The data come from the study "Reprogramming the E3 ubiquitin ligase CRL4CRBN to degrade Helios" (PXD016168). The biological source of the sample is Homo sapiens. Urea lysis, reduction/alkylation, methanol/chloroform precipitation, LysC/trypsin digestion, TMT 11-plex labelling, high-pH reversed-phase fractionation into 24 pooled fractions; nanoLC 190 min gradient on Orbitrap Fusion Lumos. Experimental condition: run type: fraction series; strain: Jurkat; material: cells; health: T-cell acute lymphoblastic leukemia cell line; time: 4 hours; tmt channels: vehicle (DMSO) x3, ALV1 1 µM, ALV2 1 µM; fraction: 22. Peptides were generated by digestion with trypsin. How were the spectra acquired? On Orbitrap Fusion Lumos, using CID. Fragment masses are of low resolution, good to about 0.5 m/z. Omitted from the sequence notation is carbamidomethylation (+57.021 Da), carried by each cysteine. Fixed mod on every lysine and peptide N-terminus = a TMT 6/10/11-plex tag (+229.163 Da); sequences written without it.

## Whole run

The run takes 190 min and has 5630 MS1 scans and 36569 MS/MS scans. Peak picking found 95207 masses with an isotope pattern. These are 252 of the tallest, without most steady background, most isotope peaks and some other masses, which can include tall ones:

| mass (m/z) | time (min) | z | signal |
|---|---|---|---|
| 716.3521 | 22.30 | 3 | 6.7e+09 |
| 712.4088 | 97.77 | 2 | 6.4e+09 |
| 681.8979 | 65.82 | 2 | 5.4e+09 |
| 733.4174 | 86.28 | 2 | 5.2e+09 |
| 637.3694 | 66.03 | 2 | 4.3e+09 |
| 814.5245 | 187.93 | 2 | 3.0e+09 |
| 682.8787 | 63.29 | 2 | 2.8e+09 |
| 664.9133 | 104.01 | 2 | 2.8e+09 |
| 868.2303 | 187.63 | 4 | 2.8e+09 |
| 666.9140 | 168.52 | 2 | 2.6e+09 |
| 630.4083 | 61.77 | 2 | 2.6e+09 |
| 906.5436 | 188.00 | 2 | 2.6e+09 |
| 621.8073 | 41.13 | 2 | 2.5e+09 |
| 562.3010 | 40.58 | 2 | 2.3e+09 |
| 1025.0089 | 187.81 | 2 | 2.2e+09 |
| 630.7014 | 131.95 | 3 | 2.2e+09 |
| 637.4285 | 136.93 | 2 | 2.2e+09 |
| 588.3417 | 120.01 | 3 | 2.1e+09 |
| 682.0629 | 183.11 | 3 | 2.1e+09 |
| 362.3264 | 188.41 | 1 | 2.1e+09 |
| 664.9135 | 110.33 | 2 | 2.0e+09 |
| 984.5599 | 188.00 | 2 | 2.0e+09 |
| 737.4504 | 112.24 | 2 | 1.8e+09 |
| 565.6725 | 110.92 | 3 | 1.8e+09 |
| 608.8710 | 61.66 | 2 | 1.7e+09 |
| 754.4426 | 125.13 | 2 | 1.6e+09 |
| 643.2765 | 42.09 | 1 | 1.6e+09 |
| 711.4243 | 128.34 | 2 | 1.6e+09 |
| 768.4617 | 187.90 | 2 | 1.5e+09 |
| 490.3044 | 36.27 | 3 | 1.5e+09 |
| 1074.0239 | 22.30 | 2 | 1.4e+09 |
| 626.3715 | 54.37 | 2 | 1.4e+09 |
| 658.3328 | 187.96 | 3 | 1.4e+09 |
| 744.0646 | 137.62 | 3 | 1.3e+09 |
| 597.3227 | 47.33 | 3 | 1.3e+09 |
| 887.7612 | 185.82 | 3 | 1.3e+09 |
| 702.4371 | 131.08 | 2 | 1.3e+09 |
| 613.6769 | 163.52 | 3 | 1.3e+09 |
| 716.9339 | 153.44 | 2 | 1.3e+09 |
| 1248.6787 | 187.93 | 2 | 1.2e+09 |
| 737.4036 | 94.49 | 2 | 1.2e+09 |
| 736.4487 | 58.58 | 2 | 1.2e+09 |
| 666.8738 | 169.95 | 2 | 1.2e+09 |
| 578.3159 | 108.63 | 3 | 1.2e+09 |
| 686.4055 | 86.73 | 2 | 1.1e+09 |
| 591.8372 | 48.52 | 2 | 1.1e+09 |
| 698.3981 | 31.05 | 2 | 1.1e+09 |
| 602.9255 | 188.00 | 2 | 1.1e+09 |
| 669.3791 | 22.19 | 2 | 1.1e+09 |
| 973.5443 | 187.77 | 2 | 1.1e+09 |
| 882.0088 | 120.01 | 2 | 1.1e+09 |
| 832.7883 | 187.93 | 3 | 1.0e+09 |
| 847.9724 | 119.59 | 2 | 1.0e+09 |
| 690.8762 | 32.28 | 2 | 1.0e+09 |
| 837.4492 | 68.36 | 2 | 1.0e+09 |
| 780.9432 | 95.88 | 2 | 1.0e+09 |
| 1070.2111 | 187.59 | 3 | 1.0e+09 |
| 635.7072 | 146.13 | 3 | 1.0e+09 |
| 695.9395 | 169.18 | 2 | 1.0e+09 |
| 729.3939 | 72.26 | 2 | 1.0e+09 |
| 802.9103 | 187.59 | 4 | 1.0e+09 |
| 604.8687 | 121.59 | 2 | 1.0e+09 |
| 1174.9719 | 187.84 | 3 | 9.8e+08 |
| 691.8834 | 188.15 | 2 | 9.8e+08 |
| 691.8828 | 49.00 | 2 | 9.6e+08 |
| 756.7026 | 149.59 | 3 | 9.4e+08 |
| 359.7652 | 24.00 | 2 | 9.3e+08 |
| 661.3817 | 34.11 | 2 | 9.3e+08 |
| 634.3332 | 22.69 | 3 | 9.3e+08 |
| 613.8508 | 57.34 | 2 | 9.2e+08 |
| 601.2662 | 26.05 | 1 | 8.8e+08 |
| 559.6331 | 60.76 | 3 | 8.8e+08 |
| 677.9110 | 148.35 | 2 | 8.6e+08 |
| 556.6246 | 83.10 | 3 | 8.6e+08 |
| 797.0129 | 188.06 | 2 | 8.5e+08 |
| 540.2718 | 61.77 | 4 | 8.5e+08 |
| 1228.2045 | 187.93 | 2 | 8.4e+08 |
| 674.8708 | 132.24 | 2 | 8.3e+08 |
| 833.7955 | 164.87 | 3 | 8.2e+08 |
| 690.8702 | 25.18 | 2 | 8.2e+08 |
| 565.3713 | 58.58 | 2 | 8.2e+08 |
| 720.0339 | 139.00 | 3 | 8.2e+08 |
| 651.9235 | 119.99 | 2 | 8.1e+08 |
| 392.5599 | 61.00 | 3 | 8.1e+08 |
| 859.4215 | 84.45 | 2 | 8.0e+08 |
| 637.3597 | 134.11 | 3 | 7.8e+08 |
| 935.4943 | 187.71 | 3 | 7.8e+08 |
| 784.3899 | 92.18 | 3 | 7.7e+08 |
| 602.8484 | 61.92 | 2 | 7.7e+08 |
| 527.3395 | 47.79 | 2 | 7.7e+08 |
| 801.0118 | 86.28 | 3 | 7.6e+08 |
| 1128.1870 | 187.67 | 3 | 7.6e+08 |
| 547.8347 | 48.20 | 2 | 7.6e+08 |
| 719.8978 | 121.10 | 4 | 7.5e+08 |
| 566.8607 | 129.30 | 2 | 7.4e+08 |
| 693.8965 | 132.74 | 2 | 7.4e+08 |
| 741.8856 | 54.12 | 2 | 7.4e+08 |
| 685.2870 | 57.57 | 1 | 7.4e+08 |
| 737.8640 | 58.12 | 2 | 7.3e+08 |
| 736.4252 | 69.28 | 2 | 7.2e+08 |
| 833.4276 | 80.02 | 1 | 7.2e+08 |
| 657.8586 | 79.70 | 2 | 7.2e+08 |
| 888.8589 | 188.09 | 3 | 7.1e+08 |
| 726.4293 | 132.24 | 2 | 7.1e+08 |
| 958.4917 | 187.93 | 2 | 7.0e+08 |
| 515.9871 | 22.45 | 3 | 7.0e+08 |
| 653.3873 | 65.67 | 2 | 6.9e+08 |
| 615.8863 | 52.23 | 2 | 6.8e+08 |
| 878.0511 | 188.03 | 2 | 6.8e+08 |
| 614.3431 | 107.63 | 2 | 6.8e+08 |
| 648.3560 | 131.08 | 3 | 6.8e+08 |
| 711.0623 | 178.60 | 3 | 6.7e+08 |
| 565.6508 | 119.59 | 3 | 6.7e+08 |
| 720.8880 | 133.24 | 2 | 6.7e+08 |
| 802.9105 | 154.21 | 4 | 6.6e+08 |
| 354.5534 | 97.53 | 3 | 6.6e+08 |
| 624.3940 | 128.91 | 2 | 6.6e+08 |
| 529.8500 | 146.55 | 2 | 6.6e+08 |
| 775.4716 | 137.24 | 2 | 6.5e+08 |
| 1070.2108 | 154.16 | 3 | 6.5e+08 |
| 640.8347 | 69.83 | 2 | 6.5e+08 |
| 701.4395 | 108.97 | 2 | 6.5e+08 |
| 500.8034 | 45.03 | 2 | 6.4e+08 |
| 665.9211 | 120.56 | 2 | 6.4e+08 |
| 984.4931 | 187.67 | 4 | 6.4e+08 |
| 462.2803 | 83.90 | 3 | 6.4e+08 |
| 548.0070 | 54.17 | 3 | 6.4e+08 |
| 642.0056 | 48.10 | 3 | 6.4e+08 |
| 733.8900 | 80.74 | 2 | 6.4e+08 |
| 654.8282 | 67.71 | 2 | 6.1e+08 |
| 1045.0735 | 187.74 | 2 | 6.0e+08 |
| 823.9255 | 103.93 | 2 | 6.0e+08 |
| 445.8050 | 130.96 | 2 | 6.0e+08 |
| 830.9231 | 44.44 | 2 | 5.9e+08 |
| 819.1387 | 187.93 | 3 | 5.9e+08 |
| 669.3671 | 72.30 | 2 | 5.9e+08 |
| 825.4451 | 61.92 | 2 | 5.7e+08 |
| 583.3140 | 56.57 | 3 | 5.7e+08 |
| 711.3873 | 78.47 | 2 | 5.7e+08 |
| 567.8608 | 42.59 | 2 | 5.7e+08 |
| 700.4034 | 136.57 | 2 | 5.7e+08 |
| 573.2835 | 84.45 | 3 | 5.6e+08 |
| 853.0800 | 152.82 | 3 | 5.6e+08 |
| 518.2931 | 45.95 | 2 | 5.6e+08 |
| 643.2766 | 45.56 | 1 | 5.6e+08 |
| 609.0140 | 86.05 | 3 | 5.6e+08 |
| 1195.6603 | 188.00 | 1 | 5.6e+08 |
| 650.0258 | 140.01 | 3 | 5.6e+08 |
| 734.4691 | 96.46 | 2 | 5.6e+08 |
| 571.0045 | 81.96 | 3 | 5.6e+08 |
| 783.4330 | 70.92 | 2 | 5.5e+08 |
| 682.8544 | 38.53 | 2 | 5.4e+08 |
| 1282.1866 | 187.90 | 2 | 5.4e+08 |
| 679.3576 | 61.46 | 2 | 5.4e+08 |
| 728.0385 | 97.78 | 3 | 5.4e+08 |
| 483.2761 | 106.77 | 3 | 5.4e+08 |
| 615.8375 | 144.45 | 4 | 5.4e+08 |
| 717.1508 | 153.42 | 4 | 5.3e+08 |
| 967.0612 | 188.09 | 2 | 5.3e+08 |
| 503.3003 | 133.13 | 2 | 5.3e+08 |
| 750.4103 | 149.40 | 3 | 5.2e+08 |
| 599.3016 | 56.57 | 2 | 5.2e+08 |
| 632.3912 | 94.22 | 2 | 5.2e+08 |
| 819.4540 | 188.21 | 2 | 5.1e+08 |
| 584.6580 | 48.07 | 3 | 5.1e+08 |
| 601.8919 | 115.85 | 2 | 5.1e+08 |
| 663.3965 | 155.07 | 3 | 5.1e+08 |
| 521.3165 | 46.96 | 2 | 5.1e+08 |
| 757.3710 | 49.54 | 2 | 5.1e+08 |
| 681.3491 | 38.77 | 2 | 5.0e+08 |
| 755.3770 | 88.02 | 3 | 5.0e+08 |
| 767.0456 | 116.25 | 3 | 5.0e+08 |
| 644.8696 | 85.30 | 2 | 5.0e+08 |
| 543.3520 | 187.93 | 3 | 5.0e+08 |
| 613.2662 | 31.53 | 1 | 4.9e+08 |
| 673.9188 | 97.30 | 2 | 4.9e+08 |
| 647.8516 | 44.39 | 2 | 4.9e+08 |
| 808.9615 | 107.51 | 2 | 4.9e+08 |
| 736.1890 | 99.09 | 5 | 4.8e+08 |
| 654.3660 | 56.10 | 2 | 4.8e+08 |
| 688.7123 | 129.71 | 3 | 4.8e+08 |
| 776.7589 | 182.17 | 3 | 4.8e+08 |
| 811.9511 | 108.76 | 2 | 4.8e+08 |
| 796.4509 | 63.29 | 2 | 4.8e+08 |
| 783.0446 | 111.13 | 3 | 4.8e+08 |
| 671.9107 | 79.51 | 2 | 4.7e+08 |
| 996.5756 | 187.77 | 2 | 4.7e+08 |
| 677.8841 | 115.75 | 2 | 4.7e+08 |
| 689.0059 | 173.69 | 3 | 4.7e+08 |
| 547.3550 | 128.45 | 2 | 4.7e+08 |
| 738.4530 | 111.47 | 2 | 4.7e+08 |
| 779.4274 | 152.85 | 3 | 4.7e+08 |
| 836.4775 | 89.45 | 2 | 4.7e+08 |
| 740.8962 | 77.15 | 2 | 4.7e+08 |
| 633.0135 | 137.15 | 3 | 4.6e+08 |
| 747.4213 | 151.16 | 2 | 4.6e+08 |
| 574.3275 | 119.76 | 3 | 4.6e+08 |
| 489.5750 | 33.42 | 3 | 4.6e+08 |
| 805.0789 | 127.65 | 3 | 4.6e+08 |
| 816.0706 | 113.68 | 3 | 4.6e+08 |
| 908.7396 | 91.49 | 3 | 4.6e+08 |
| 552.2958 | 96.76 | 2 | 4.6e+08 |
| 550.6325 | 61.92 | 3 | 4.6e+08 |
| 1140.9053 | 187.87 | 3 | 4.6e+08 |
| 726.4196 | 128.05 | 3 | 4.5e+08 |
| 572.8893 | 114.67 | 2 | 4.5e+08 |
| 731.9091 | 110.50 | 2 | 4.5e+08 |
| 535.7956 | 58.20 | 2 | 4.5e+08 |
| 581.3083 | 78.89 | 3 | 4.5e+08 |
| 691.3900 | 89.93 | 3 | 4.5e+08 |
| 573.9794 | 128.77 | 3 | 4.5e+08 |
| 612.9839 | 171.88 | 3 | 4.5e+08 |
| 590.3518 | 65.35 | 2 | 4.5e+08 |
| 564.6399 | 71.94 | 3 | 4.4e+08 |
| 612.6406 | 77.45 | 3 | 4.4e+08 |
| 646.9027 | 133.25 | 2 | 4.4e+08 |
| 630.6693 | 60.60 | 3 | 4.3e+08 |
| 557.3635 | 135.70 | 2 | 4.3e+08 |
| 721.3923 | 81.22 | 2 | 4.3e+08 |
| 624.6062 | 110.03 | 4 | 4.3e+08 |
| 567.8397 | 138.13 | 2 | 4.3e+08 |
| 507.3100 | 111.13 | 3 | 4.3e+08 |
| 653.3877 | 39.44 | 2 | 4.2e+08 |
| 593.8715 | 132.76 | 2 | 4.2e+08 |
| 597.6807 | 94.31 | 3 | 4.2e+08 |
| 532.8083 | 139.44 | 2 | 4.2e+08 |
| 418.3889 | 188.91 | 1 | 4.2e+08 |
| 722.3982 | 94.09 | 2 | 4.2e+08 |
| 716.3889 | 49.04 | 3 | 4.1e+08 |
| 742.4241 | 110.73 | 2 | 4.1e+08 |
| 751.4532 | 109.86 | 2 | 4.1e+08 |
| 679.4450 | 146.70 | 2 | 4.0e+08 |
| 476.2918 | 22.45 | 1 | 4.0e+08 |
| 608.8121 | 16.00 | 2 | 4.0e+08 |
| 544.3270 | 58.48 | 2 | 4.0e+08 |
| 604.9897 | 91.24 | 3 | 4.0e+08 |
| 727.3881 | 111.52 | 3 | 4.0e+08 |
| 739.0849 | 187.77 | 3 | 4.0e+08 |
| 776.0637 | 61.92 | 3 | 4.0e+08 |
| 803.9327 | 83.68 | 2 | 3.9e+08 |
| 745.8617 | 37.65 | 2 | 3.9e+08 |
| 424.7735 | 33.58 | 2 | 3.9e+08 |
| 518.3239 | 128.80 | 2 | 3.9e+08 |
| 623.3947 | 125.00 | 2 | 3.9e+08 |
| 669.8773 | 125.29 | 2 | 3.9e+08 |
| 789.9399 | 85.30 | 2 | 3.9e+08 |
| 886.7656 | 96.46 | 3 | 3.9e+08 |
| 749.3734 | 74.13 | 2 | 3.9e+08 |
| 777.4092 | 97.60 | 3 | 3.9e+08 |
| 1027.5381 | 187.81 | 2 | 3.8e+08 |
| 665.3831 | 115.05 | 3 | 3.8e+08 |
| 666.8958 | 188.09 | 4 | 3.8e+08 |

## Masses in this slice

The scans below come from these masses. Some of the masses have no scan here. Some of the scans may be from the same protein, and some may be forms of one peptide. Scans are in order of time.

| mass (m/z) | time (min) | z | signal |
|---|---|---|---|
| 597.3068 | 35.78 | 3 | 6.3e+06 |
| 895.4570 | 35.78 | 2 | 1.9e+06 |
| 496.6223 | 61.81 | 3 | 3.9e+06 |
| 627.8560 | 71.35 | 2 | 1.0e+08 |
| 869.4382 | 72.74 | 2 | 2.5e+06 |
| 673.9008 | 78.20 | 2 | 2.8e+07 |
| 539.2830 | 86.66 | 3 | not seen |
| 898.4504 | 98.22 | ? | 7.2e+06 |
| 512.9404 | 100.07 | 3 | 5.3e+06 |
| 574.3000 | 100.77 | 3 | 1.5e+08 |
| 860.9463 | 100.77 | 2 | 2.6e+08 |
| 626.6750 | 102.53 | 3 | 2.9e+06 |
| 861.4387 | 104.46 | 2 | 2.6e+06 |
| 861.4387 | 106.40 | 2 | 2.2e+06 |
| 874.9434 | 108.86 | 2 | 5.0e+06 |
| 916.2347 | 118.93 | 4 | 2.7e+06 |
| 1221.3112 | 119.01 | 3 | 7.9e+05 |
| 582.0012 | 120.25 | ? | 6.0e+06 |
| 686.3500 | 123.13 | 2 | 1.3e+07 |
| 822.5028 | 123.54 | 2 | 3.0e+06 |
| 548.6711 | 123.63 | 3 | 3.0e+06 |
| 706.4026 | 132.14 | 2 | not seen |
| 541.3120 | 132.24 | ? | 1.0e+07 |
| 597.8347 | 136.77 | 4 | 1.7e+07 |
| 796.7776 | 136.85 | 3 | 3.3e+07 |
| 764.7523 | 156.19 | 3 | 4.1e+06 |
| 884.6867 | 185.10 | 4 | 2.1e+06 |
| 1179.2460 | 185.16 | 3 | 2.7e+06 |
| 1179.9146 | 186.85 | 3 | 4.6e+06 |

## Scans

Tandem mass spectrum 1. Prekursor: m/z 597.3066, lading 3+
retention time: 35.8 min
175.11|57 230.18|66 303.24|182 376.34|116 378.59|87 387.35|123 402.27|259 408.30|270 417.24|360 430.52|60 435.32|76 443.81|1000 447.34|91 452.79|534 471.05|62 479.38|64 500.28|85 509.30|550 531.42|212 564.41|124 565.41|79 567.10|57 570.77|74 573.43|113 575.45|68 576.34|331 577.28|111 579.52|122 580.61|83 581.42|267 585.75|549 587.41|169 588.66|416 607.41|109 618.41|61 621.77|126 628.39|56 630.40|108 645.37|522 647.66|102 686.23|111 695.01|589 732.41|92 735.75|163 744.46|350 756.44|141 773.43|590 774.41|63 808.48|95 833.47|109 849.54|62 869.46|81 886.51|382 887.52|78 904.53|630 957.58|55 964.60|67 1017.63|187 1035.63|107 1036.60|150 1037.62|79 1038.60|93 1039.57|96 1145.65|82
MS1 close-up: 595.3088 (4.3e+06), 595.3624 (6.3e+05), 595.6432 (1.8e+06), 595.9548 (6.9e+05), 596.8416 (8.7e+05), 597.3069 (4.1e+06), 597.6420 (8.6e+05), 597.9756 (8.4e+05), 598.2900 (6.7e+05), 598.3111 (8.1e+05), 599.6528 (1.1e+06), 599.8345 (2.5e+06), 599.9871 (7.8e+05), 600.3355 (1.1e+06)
Peak annotations: y1 +R (175.11), y2 +Q (303.24), y3 +V (402.27), y4 +E (531.42), y5 +N (645.37), y6 +Q (773.43), y6²⁺ (387.35), y7 +L (886.51), y7²⁺ (443.81), y8 +A (957.58), y8²⁺ (479.38), b3 +QME (618.41), b4 +N (732.41), b5 +T (833.47), b5²⁺ (417.24), b6 +A (904.53), b6²⁺ (452.79), b7 +L (1017.63), b7²⁺ (509.30), b8 +Q (1145.65), b8²⁺ (573.43), b9²⁺ +N (630.40), b10²⁺ +E (695.01), b11²⁺ +V (744.46), b12²⁺ +Q (808.48), y5-NH3 (628.39), y6-NH3 (756.44), y7-NH3 (869.46), b7-H2O²⁺ (500.28), b8-H2O²⁺ (564.41), y6 iso1 (774.41), y7 iso1 (887.52)
Suggested sequence: QMENTALQNEVQR, high, 99%
From: Thyroid receptor-interacting protein 11 (TRIP11, Q15643)

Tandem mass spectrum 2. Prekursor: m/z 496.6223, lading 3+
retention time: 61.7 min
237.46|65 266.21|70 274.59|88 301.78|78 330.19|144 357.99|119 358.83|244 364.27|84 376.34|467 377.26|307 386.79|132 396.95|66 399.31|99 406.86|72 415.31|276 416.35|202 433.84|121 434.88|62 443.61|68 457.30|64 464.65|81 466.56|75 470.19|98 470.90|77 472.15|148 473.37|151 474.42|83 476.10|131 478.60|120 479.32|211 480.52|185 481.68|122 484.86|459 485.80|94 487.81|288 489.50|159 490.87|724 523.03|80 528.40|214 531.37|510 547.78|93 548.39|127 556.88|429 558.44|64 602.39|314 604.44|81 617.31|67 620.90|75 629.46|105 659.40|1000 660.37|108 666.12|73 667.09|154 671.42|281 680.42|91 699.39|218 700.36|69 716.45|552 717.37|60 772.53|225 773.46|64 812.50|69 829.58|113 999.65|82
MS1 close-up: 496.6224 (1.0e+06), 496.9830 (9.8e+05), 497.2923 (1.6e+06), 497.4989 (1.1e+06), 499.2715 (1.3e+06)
Peak annotations: y5 (531.37), y5²⁺ (266.21), y6 +Q (659.40), y6²⁺ (330.19), y7 +G (716.45), y7²⁺ (358.83), b5 (772.53), b6 +G (829.58), b6²⁺ (415.31), b7²⁺ +Q (479.32), b8²⁺ +S (523.03), y7-NH3 (699.39), precursor-H2O³⁺ (490.87), y6 iso1 (660.37), y7-NH3 iso1 (700.36), y7 iso1 (717.37)
Suggested sequence: WLVSGGQSGLVR, high, 99%
From: General transcription factor 3C polypeptide 2 (GTF3C2, Q8WUA4)

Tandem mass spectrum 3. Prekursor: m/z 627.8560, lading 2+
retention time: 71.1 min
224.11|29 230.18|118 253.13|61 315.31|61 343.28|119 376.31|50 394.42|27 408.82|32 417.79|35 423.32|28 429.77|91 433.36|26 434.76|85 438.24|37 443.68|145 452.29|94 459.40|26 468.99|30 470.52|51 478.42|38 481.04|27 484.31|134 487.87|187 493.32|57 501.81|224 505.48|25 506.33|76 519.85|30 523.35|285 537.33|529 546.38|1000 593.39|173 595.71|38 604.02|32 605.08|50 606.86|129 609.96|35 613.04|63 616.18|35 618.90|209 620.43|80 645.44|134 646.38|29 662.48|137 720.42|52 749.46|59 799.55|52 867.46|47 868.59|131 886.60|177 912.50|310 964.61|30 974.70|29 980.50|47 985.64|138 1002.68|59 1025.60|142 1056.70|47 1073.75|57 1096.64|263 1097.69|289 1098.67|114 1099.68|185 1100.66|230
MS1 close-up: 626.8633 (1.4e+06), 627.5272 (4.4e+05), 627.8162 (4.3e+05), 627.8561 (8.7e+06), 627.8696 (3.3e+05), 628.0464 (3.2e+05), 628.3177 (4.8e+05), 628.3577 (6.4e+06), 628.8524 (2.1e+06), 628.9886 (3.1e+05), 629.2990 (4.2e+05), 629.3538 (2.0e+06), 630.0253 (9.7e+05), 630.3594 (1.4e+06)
Peak annotations: y2 +AY (253.13), y6 (593.39), y7 +R (749.46), y8 +Y (912.50), b1 +L (343.28), b2 +Y (506.33), b3 +R (662.48), b6²⁺ +PGS (452.29), b7 +V (1002.68), b7²⁺ (501.81), b8 +A (1073.75), b8²⁺ (537.33), b3-NH3 (645.44), b5-NH3 (799.55), b6-NH3 (886.60), b7-NH3 (985.64), b8-NH3 (1056.70), a1 (315.31), a7 (974.70), precursor-H2O²⁺ (618.90), b3-NH3 iso1 (646.38)
Suggested sequence: LYRPGSVAY, high, 99%
From: ATP-citrate synthase (ACLY, P53396)

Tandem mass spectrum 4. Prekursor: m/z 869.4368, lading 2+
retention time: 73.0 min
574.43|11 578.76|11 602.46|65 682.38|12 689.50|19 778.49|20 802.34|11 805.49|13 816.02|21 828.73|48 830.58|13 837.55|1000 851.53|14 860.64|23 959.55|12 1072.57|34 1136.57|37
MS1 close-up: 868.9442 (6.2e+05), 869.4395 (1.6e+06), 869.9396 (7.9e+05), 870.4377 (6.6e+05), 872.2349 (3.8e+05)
Peak annotations: y5 (602.46), b9 (1136.57), precursor-H2O²⁺ (860.64)
Suggested sequence: SGGM[Oxidation]SNELN[Deamidated]NIISR, fairly high, 85%
From: ATP-citrate synthase (ACLY, P53396)

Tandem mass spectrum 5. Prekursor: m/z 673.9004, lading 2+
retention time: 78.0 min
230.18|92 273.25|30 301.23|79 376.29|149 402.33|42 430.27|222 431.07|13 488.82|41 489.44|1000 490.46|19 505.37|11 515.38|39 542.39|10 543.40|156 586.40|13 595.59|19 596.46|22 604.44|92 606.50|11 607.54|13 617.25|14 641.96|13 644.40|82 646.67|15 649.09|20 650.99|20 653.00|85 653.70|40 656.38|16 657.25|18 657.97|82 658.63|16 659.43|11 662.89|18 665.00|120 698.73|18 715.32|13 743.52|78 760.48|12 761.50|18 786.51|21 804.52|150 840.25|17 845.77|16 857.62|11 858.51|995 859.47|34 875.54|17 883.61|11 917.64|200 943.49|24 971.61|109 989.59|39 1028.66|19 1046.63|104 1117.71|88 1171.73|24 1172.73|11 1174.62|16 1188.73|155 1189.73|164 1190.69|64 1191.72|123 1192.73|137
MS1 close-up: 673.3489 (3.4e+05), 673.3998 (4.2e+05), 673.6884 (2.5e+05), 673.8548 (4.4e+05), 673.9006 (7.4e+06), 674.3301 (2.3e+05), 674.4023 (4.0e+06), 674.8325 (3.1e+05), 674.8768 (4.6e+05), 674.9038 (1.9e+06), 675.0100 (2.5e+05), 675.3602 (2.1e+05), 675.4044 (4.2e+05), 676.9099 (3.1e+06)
Peak annotations: y1 +K (376.29), y2 +L (489.44), y3 +D (604.44), y5 +EA (804.52), y6 +L (917.64), y7 +E (1046.63), b1 +A (301.23), b2 +E (430.27), b3 +L (543.40), b5 +EA (743.52), b6 +D (858.51), b7 +L (971.61), y5-H2O (786.51), a1 (273.25), a2 (402.33), a3 (515.38), a4 (644.40), a7 (943.49), precursor-H2O²⁺ (665.00), b2 iso1 (431.07), y2 iso1 (490.46), b6 iso1 (859.47)
Suggested sequence: AELEADLK, high, 99%
From: DNA topoisomerase 3-alpha (TOP3A, Q13472)

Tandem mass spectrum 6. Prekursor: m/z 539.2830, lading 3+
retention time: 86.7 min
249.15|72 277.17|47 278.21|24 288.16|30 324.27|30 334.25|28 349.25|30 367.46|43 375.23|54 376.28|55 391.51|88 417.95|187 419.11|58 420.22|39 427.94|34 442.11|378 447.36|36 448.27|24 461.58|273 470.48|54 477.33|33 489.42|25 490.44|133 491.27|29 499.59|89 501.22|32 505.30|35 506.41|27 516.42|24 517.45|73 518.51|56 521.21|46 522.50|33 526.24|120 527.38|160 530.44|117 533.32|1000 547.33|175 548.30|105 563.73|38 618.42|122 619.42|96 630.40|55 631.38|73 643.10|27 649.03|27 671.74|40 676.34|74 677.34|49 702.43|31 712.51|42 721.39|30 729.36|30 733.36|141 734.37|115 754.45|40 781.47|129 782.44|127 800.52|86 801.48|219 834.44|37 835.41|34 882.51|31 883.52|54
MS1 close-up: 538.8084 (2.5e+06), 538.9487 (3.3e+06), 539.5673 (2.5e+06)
Peak annotations: y3 +TVR (375.23), y5 +GD (547.33), y6 +E (676.34), y7 +G (733.36), y8 +T (834.44), y8²⁺ (417.95), y9²⁺ +Y (499.59), b3 +AGF (505.30), b4 +L (618.42), b5 +Y (781.47), b6 +T (882.51), b6²⁺ (442.11), b7-H2O²⁺ (461.58), a3 (477.33), y4 or y9-H2O²⁺ (490.44), precursor-H2O³⁺ (533.32)
Suggested sequence: AGFLYTGEGDTVR with an M+1 precursor, high, 99%
From: E3 ubiquitin-protein ligase XIAP (XIAP, P98170)

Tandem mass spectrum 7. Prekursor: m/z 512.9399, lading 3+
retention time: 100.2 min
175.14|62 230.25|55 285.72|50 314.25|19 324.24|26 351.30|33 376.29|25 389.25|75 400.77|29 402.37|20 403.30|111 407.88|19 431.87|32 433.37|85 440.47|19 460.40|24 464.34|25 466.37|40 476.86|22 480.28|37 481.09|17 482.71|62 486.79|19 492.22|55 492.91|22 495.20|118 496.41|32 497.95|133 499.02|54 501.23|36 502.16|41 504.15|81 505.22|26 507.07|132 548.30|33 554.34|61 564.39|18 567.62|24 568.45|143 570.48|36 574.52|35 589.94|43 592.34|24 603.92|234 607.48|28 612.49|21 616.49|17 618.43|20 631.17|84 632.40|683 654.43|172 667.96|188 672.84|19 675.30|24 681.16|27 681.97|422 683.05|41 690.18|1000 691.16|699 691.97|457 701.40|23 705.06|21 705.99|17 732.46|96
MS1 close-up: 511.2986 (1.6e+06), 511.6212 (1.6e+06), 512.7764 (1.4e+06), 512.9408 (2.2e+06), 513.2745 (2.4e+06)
Peak annotations: nothing assigned
Suggested sequence: no reliable match

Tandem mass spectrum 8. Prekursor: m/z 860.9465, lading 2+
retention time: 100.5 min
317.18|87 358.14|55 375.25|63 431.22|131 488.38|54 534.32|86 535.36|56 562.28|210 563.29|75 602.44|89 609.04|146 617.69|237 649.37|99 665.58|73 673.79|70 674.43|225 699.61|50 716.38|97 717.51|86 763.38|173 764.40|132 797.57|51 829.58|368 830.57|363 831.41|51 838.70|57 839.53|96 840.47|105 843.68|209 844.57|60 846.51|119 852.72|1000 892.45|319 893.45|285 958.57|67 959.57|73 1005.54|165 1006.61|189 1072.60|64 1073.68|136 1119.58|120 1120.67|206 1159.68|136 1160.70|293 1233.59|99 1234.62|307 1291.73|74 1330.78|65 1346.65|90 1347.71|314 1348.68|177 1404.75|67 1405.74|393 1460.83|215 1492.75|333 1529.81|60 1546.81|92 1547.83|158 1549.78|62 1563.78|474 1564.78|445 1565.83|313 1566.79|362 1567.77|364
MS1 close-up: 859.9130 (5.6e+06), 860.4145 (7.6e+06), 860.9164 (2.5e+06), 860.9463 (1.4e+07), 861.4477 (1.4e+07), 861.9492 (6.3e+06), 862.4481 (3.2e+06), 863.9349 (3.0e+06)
Peak annotations: y3 +ISR (375.25), y4 +I (488.38), y5 +N (602.44), y6 +N (716.38), y7 +L (829.58), y8 +E (958.57), y9 +N (1072.60), y10 +S (1159.68), y12 +GM (1347.71), y12²⁺ (674.43), y13 +G (1404.75), b1 +S (317.18), b3 +GG (431.22), b4 +M (562.28), b5 +S (649.37), b6 +N (763.38), b7 +E (892.45), b8 +L (1005.54), b9 +N (1119.58), b10 +N (1233.59), b11 +I (1346.65), b13 +IS (1546.81), y3-NH3 (358.14), y12-NH3 (1330.78), b13-NH3 (1529.81), a4 (534.32), b4 iso1 (563.29), y12 iso1 (1348.68)
Suggested sequence: SGGMSNELNNIISR, high, 99%
From: ATP-citrate synthase (ACLY, P53396)

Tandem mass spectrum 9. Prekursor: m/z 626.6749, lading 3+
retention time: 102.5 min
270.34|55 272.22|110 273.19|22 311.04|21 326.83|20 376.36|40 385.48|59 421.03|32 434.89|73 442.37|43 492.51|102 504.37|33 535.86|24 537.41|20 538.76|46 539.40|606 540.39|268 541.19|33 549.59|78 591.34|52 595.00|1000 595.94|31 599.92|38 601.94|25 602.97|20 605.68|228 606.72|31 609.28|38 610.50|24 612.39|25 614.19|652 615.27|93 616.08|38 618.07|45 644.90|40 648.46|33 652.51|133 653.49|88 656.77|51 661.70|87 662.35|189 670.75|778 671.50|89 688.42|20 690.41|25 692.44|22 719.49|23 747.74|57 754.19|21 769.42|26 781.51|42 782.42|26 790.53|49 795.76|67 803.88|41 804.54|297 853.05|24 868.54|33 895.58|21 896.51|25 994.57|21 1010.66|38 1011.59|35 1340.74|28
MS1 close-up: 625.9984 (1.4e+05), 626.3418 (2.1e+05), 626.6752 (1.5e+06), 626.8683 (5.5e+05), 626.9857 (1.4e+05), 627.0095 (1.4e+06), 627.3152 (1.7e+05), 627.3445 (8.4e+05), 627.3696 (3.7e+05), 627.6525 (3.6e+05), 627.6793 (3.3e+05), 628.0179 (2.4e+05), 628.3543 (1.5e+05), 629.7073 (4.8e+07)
Peak annotations: y2 +PR (272.22), y4 +GL (442.37), y5 +P (539.40), y6 +L (652.51), y7 +E (781.51), y8 +N (895.58), y9 +D (1010.66), y12²⁺ +TMV (671.50), b3 +HVA (537.41), b5 +TM (769.42), b6 +V (868.54), b6²⁺ (434.89), b7²⁺ +D (492.51), b8²⁺ +N (549.59), b9²⁺ +E (614.19), b10²⁺ +L (670.75), b9-NH3²⁺ (605.68), b10-H2O²⁺ (661.70), y5 iso1 (540.39), y7 iso1 (782.42)
Suggested sequence: HVATMVDNELPGLPR, high, 99%
From: DNA-directed RNA polymerase II subunit RPB1 (POLR2A, P24928)

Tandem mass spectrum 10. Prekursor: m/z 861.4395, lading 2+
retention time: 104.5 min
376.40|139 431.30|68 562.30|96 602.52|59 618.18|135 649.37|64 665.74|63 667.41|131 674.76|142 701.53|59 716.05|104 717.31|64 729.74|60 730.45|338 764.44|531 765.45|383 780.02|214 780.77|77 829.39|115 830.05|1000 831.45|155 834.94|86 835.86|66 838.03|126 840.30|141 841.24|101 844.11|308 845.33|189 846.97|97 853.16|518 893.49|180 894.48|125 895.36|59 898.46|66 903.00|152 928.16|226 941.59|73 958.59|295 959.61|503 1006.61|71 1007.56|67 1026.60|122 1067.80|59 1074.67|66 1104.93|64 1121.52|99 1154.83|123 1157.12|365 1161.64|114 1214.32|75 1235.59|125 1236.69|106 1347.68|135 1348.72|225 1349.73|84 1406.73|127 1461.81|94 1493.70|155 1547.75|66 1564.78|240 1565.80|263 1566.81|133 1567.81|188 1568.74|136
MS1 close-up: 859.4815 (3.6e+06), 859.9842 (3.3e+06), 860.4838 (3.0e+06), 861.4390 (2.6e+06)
Relative to scan 8, the neutral mass is about 0.99 Da heavier. Recurring here: that scan's b3, b4, b5, y5, y7 and y8.
Peak annotations: y5 (602.52), y7 +LN (829.39), y8 +E (958.59), y12 (1348.72), b3 +SGG (431.30), b4 +M (562.30), b5 +S (649.37), b6 +N[Deamidated] (764.44), b7 +E (893.49), b8 +L (1006.61), b11 +NNI (1347.68), b13 +IS (1547.75), y8-NH3 (941.59), b7 iso1 (894.48), y12 iso1 (1349.73)
Suggested sequence: SGGMSN[Deamidated]ELNNIISR, high, 99%
From: ATP-citrate synthase (ACLY, P53396)

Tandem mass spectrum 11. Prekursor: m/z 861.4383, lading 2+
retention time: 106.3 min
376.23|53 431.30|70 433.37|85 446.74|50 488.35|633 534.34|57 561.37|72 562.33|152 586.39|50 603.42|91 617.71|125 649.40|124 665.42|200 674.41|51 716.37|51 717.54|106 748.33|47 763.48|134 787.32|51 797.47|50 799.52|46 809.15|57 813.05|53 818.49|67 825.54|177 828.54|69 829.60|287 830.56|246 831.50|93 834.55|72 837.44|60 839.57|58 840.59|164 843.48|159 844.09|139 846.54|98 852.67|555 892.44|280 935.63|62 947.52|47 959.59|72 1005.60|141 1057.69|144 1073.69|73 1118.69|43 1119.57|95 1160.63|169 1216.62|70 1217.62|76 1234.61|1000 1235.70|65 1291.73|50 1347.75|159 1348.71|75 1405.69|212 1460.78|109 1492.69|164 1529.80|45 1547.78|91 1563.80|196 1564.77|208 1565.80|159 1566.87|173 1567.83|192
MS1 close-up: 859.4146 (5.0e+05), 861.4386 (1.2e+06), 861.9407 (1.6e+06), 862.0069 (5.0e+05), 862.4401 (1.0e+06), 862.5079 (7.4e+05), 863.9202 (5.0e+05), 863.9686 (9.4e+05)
Same precursor as scan 10, but 2 min later. A modification may sit on another residue here, which would move the fragments between the two sites. Shared peaks include that scan's b3, b4, b5, b11 and b13.
Peak annotations: y4 (488.35), y5 +N[Deamidated] (603.42), y6 +N (717.54), y7 +L (830.56), y8 +E (959.59), y9 +N (1073.69), y10 +S (1160.63), y11 +M (1291.73), y13 +GG (1405.69), b3 +SGG (431.30), b4 +M (562.33), b5 +S (649.40), b6 +N (763.48), b7 +E (892.44), b8 +L (1005.60), b9 +N (1119.57), b10 +N[Deamidated] (1234.61), b11 +I (1347.75), b12 +I (1460.78), b13 +S (1547.78), y5-NH3 (586.39), b10-H2O (1216.62), b10-NH3 (1217.62), b13-H2O (1529.80), a4 (534.34), precursor-H2O²⁺ (852.67), y7 iso1 (831.50), b10 iso1 (1235.70)
Suggested sequence: SGGMSNELNN[Deamidated]IISR, high, 99%
From: ATP-citrate synthase (ACLY, P53396)

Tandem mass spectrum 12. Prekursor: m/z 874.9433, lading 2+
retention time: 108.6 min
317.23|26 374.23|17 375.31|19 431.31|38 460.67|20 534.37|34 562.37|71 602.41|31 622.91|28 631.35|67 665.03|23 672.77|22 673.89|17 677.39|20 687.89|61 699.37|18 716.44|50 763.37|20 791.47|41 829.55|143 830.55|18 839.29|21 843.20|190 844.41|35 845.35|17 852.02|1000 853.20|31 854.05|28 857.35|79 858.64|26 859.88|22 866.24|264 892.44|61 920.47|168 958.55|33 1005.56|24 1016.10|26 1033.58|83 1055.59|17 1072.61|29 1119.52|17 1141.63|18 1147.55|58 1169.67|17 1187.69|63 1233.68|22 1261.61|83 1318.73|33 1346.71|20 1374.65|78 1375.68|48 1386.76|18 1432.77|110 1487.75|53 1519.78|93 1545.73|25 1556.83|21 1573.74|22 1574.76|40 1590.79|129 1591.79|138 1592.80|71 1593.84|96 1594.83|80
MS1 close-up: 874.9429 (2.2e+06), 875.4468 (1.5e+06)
Against scan 8, this peptide measures about 27.99 Da heavier. The peaks in common include that scan's b3, b4, y3, y5, y6, y7, y8 and y9. Moved by the same mass: that scan's b5 to 677.39, b6 to 791.47, b7 to 920.47, b8 to 1033.58, b9 to 1147.55.
Peak annotations: y3 +ISR (375.31), y5 +NI (602.41), y6 +N (716.44), y7 +L (829.55), y8 +E (958.55), y9 +N (1072.61), y10 +S[Formyl] (1187.69), y11 +M (1318.73), y13 +GG (1432.77), b1 +S (317.23), b2 +G (374.23), b3 +G (431.31), b4 +M (562.37), b5 +S[Formyl] (677.39), b6 +N (791.47), b7 +E (920.47), b8 +L (1033.58), b9 +N (1147.55), b10 +N (1261.61), b11 +I (1374.65), b12 +I (1487.75), b13 +S (1574.76), y9-NH3 (1055.59), y10-H2O (1169.67), b13-H2O (1556.83), a4 (534.37), a6 (763.37), a7 (892.44), a8 (1005.56), a10 (1233.68), a11 (1346.71), precursor-H2O²⁺ (866.24), y7 iso1 (830.55)
Suggested sequence: SGGMS[Formyl]NELNNIISR, fairly high, 90%
From: ATP-citrate synthase (ACLY, P53396)

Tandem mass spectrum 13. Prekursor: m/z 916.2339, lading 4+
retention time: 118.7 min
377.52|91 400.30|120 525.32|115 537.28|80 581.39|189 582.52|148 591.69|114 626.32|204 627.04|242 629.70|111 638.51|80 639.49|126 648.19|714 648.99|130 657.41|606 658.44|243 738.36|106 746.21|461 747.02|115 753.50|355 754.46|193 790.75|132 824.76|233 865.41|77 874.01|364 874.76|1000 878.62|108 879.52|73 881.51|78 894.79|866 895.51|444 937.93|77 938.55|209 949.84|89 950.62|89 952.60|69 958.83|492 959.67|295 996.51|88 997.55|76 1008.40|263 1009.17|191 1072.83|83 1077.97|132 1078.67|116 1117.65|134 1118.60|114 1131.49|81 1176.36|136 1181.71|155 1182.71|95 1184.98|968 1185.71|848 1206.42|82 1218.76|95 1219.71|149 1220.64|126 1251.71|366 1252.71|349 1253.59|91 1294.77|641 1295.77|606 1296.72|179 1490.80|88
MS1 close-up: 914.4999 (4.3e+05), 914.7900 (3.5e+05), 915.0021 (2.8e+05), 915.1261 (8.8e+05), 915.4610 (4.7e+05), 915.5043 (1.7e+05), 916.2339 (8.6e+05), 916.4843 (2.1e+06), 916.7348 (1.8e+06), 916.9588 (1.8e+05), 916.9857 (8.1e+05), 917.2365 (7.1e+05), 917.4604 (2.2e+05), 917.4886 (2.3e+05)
Peak annotations: y3 +QPR (400.30), y6 +PQQ (753.50), y7 +Q (881.51), y8 +D (996.51), y11 +PSA (1251.71), y11²⁺ (626.32), y14 +PAA (1490.80), y14²⁺ (746.21), y17²⁺ +PSL (894.79), y18²⁺ +Q (958.83), y19²⁺ +V (1008.40), y22²⁺ +PQQ (1184.98), b4 (657.41), b7 +PPT (952.60), b9 +TQ (1181.71), b10 +L (1294.77), b14²⁺ (874.01), b15²⁺ +Q (937.93), b21²⁺ (1206.42), b4 iso1 (658.44), b9 iso1 (1182.71), y11 iso1 (1252.71), b10 iso1 (1295.77)
Suggested sequence: QTPTPPTTQLPQQVQPSLPAAPSADQPQQQPR, fairly high, 90%
From: Histone acetyltransferase p300 (EP300, Q09472)

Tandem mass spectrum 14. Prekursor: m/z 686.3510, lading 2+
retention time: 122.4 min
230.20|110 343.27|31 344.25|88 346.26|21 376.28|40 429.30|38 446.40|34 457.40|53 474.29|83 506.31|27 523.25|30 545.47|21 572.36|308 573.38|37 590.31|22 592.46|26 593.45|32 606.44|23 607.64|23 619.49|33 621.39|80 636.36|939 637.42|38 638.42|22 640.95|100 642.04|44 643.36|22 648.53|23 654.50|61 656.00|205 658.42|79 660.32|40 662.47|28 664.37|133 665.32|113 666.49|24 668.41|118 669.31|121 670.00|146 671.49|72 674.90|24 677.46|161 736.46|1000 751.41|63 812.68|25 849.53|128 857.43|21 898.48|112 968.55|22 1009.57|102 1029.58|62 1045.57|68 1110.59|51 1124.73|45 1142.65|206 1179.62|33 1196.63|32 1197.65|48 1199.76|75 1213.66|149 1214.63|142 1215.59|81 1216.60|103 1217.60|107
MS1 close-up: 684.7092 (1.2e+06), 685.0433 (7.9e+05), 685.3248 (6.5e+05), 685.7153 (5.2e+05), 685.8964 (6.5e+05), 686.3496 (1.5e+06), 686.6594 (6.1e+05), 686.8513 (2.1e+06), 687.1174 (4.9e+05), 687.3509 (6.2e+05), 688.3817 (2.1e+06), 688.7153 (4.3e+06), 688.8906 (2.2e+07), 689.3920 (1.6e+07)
Peak annotations: y4 (523.25), y5 +I (636.36), y6 +D (751.41), y6²⁺ (376.28), y7 +F (898.48), y8 +F (1045.57), b2 +PF (474.29), b3 +F (621.39), b4 +D (736.46), b5 +I (849.53), b6 +C (1009.57), b7 +T (1110.59), b8 +S (1197.65), y3-NH3 (346.26), y4-NH3 (506.31), b8-H2O (1179.62), a2 (446.40), a3 (593.45), precursor-H2O²⁺ (677.46), y5 iso1 (637.42)
Suggested sequence: PFFDICTSR, high, 99%
From: mRNA-capping enzyme (RNGTT, O60942)

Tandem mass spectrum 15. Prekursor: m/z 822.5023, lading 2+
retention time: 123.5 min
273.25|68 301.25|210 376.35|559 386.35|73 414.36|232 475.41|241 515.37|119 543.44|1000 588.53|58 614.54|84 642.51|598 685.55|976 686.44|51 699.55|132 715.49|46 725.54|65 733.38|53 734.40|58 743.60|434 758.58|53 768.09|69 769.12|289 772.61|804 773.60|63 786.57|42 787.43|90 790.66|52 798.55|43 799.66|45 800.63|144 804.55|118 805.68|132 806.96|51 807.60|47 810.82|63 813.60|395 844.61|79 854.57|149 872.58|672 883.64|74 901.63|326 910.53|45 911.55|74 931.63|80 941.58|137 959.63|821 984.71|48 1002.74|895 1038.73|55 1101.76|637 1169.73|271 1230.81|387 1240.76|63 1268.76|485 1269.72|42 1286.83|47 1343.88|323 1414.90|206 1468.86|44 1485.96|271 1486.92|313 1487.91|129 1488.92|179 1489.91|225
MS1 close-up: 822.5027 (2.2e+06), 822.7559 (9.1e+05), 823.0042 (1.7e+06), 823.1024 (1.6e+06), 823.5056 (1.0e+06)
Peak annotations: y1 +K (376.35), y2 +V (475.41), y3 +L (588.53), y4 +P (685.55), y5 +S (772.61), y6 +E (901.63), y7 +T (1002.74), y8 +V (1101.76), y9 +E (1230.81), y10 +L (1343.88), b1 +A (301.25), b2 +L (414.36), b3 +E (543.44), b4 +V (642.51), b5 +T (743.60), b6 +E (872.58), b7 +S (959.63), b9 +PL (1169.73), b10 +V (1268.76), y6-H2O (883.64), y7-H2O (984.71), b5-H2O (725.54), b6-H2O (854.57), b7-H2O (941.58), b8-H2O (1038.73), a1 (273.25), a2 (386.35), a3 (515.37), a4 (614.54), a5 (715.49), a6 (844.61), a7 (931.63), a10 (1240.76), precursor-H2O²⁺ (813.60), y4 iso1 (686.44), y5 iso1 (773.60), b10 iso1 (1269.72)
Suggested sequence: ALEVTESPLVK, high, 99%
From: Sterol regulatory element-binding protein 2 (SREBF2, Q12772)

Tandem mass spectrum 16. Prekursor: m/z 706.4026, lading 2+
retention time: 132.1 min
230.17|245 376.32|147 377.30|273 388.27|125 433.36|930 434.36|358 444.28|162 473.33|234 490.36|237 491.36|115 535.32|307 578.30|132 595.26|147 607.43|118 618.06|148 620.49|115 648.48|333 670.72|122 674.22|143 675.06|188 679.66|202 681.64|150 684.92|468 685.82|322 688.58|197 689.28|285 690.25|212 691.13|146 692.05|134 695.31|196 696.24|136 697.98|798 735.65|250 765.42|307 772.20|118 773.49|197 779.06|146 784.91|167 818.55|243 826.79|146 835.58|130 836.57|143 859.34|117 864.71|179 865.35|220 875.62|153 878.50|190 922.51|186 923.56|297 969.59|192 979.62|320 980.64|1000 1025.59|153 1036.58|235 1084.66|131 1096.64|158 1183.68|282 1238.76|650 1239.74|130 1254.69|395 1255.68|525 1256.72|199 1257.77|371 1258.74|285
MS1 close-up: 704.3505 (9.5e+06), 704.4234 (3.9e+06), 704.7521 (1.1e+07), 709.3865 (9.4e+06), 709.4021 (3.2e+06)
Peak annotations: y1 +K (376.32), y2 +G (433.36), y5 +TWD (835.58), y6 +S (922.51), b1 +F (377.30), b2 +L (490.36), b6 (979.62), b7 +G (1036.58), a5 (836.57), y2 iso1 (434.36)
Suggested sequence: FLSTWDGK, high, 98%
From: DNA-directed RNA polymerase II subunit RPB1 (POLR2A, P24928)

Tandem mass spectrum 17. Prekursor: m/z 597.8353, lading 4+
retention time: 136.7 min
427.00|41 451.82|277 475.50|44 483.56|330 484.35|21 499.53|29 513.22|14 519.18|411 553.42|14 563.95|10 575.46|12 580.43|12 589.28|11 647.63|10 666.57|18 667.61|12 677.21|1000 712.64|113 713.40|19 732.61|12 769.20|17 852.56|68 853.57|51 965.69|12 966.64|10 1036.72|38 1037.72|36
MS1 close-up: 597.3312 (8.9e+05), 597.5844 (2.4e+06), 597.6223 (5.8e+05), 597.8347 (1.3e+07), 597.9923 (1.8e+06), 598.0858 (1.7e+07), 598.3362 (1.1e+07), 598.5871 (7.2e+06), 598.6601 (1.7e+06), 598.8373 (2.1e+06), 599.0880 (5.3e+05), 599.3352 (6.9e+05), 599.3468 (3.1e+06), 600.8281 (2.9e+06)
Peak annotations: y7²⁺ (499.53), y10²⁺ +PEE (677.21), y10³⁺ (451.82), y11²⁺ +A (712.64), y11³⁺ (475.50), b4 (666.57), b6 +GE (852.56), b6²⁺ (427.00), b7 +L (965.69), b7²⁺ (483.56), b8 +A (1036.72), b8²⁺ (519.18)
Suggested sequence: PLLIGELAPEEPSQDHGK, fairly high, 90%
From: Acyl-CoA 6-desaturase (FADS2, O95864)

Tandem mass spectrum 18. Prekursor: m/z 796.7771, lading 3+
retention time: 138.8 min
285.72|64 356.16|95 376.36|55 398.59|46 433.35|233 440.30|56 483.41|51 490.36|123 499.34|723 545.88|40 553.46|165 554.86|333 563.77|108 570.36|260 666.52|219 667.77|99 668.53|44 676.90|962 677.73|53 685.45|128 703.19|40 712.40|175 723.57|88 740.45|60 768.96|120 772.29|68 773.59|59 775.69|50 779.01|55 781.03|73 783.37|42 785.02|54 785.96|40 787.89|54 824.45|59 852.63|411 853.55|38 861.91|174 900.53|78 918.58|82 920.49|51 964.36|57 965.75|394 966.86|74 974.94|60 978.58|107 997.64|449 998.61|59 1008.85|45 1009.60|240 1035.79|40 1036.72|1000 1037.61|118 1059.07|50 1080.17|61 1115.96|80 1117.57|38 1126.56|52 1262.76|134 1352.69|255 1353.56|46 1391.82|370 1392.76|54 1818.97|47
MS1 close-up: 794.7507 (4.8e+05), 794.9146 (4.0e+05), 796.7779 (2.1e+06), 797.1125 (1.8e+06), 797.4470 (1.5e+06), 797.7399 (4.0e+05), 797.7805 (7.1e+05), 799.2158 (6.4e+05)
Same neutral mass as scan 17, at another charge, but 2 min later. The peaks in common include scan 17's b4, b7, b7²⁺, b8, y7²⁺, y10²⁺ and y11²⁺.
Peak annotations: y1 +K (376.36), y2 +G (433.35), y3 +H (570.36), y3²⁺ (285.72), y4 +D (685.45), y6 +SQ (900.53), y7 +P (997.64), y7²⁺ (499.34), y8 +E (1126.56), y8²⁺ (563.77), y10 +PE (1352.69), y10²⁺ (676.90), y11²⁺ +A (712.40), y12²⁺ +L (768.96), y14²⁺ +GE (861.91), y15²⁺ +I (918.58), y16²⁺ +L (974.94), b2 +PL (440.30), b3 +L (553.46), b4 +I (666.52), b5 +G (723.57), b7 +EL (965.75), b7²⁺ (483.41), b8 +A (1036.72), b10 +PE (1262.76), b11 +E (1391.82), b15 (1818.97), b16²⁺ +H (978.58), b6 or b14²⁺ (852.63), b7 iso1 (966.86), y7 iso1 (998.61), b8 iso1 (1037.61), y10 iso1 (1353.56), b11 iso1 (1392.76)
Suggested sequence: PLLIGELAPEEPSQDHGK, high, 99%
From: Acyl-CoA 6-desaturase (FADS2, O95864)

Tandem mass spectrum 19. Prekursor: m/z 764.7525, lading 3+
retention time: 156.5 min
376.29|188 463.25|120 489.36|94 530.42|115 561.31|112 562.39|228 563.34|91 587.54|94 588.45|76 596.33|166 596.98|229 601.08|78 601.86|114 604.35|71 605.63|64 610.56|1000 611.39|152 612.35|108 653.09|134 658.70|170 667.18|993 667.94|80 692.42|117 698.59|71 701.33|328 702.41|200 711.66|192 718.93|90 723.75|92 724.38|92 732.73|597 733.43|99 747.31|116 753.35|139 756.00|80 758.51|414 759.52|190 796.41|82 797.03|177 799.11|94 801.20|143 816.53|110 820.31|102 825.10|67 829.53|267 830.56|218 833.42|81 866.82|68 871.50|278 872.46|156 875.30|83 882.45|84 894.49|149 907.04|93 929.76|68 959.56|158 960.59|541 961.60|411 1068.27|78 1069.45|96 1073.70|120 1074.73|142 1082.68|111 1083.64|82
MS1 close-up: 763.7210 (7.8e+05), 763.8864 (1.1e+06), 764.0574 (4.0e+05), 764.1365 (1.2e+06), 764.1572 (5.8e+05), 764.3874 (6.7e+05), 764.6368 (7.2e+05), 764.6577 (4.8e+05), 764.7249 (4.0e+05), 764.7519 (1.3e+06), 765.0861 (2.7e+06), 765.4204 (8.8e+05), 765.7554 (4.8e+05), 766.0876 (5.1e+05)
Peak annotations: y1 +K (376.29), y2 +W (562.39), y4 +PV (758.51), y5 +A (829.53), y6 +M (960.59), y7 +I (1073.70), y10²⁺ +PNH (711.66), y12²⁺ +GL (796.41), b3 +GMA (489.36), b5 +PN[Deamidated] (701.33), b7 +GL (871.50), b9 +PN (1082.68), b10²⁺ +H (610.56), b11²⁺ +I (667.18), b12²⁺ +M (732.73), b14²⁺ +AP (816.53), y2 iso1 (563.34), y4 iso1 (759.52), b7 iso1 (872.46), y6 iso1 (961.60), b9 iso1 (1083.64)
Suggested sequence: GMAPN[Deamidated]GLPNHIMAPVWK, fairly high, 95%
From: General transcription factor 3C polypeptide 2 (GTF3C2, Q8WUA4)

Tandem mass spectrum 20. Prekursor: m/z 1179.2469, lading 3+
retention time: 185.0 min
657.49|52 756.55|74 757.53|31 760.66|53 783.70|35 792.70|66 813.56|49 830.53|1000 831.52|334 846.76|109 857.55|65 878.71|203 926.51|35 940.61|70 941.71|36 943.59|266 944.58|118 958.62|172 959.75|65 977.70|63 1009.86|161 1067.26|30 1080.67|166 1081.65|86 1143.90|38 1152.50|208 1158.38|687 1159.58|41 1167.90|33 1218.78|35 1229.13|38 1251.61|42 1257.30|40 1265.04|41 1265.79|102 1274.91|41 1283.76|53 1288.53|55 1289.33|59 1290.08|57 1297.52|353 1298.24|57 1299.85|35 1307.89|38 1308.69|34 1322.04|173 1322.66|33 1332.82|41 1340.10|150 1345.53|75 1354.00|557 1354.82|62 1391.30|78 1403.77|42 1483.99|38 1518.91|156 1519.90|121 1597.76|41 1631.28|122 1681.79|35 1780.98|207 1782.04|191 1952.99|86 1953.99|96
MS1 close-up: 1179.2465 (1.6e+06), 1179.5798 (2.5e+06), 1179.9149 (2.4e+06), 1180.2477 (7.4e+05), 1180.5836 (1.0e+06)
Peak annotations: y7 (830.53), y8 +L (943.59), y9 +H (1080.67), y11 +NL (1307.89), y13²⁺ +EM[Oxidation] (792.70), y15²⁺ +GD (878.71), y17²⁺ +FD (1009.86), y18²⁺ +D (1067.26), y23²⁺ (1340.10), y26²⁺ +SVT (1483.99), b4 (657.49), b5 +V (756.55), b6 +T (857.55), b7 +T (958.62), b9 +PY (1218.78), b10 +N (1332.82), b11 +A (1403.77), b12 +D (1518.91), b14 +FD (1780.98), b16 +GD (1952.99), b21²⁺ (1297.52), b22²⁺ +L (1354.00), b27²⁺ (1631.28), y7-NH3 (813.56), b7-H2O (940.61), b5 iso1 (757.53), y7 iso1 (831.52), y8 iso1 (944.58), b7 iso1 (959.75), y9 iso1 (1081.65), y11 iso1 (1308.69), b12 iso1 (1519.90), b14 iso1 (1782.04), b16 iso1 (1953.99)
Suggested sequence: LNLSVTTPYNADFDGDEM[Oxidation]NLHLPQSLETR, high, 99%
From: DNA-directed RNA polymerase II subunit RPB1 (POLR2A, P24928)

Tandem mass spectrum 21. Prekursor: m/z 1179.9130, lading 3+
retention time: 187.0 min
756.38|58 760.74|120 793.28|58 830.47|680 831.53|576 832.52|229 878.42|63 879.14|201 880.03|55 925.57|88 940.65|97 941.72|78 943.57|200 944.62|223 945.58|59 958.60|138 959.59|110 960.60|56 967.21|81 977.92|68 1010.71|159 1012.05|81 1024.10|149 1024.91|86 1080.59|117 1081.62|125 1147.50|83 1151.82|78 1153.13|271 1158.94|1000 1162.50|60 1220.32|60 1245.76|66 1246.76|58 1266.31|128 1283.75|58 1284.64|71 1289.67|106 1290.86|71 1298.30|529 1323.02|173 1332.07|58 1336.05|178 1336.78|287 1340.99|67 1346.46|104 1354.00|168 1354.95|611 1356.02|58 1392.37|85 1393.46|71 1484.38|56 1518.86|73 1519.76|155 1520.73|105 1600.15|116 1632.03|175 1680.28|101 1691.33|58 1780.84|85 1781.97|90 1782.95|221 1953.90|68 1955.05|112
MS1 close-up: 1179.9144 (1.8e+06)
Peak annotations: y7 (830.47), y8 +L (943.57), y9 +H (1080.59), y15²⁺ (878.42), b5 (756.38), b7 +TT (958.60), b12 (1518.86), b14 +FD (1780.84), b22²⁺ (1354.00), y8-H2O (925.57), b7-H2O (940.65), y22²⁺ or y11-H2O (1289.67), b14 iso1 (1781.97)
Suggested sequence: LNLSVTTPYNADFDGDEM[Oxidation]NLHLPQSLETR with an M+2 precursor, medium, 65%; or LNLSVTTPYN[Deamidated]ADFDGDEM[Oxidation]NLHLPQSLETR with an M+1 precursor, very low, 20%
A deamidated peptide is hard to tell from a heavier isotope of the unmodified one.
From: DNA-directed RNA polymerase II subunit RPB1 (POLR2A, P24928)

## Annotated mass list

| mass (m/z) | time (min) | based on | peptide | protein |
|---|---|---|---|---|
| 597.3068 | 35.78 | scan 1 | QMENTALQNEVQR | TRIP11 |
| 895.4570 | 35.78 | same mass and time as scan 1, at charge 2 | QMENTALQNEVQR | TRIP11 |
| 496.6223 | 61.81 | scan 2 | WLVSGGQSGLVR | GTF3C2 |
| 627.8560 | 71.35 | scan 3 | LYRPGSVAY | ACLY |
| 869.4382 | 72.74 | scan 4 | SGGM[Oxidation]SNELN[Deamidated]NIISR | ACLY |
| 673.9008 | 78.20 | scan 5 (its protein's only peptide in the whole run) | AELEADLK | TOP3A (rests on one peptide) |
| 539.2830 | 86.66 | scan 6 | AGFLYTGEGDTVR with an M+1 precursor | XIAP |
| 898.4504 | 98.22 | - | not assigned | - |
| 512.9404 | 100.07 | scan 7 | not assigned | - |
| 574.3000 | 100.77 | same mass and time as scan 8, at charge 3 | SGGMSNELNNIISR | ACLY |
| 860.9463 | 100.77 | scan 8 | SGGMSNELNNIISR | ACLY |
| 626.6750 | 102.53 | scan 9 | HVATMVDNELPGLPR | POLR2A |
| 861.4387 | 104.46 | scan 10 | SGGMSN[Deamidated]ELNNIISR | ACLY |
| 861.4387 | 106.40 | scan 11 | SGGMSNELNN[Deamidated]IISR | ACLY |
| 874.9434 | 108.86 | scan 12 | SGGMS[Formyl]NELNNIISR | ACLY |
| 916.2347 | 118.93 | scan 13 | QTPTPPTTQLPQQVQPSLPAAPSADQPQQQPR | EP300 |
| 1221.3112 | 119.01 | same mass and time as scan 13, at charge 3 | QTPTPPTTQLPQQVQPSLPAAPSADQPQQQPR | EP300 |
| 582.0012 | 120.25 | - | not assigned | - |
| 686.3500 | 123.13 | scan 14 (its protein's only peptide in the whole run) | PFFDICTSR | RNGTT (rests on one peptide) |
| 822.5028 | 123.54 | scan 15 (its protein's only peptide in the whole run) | ALEVTESPLVK | SREBF2 (rests on one peptide) |
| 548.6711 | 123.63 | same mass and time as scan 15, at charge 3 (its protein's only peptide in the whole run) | ALEVTESPLVK | SREBF2 (rests on one peptide) |
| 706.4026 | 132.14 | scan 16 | FLSTWDGK | POLR2A |
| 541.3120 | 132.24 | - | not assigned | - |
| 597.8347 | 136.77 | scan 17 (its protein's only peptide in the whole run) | PLLIGELAPEEPSQDHGK | FADS2 (rests on one peptide) |
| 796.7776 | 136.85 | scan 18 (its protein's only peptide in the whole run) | PLLIGELAPEEPSQDHGK | FADS2 (rests on one peptide) |
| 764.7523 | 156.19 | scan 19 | GMAPN[Deamidated]GLPNHIMAPVWK | GTF3C2 |
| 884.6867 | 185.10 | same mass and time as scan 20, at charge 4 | LNLSVTTPYNADFDGDEM[Oxidation]NLHLPQSLETR | POLR2A |
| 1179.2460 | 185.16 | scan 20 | LNLSVTTPYNADFDGDEM[Oxidation]NLHLPQSLETR | POLR2A |
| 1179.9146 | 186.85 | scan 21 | LNLSVTTPYNADFDGDEM[Oxidation]NLHLPQSLETR with an M+2 precursor (uncertain) | POLR2A |

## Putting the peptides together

- Scans 2 and 19: 2 peptides of General transcription factor 3C polypeptide 2 (GTF3C2, Q8WUA4). These scans cover residues 293-309 and 851-862 of its 911 residues.
- Scans 3, 4, 8, 10, 11 and 12: 2 peptides of ATP-citrate synthase (ACLY, P53396). These scans cover residues 651-659 and 663-676 of its 1101 residues.
- Scans 9, 16, 20 and 21: 3 peptides of DNA-directed RNA polymerase II subunit RPB1 (POLR2A, P24928). These scans cover residues 313-327, 484-512 and 566-573 of its 1970 residues.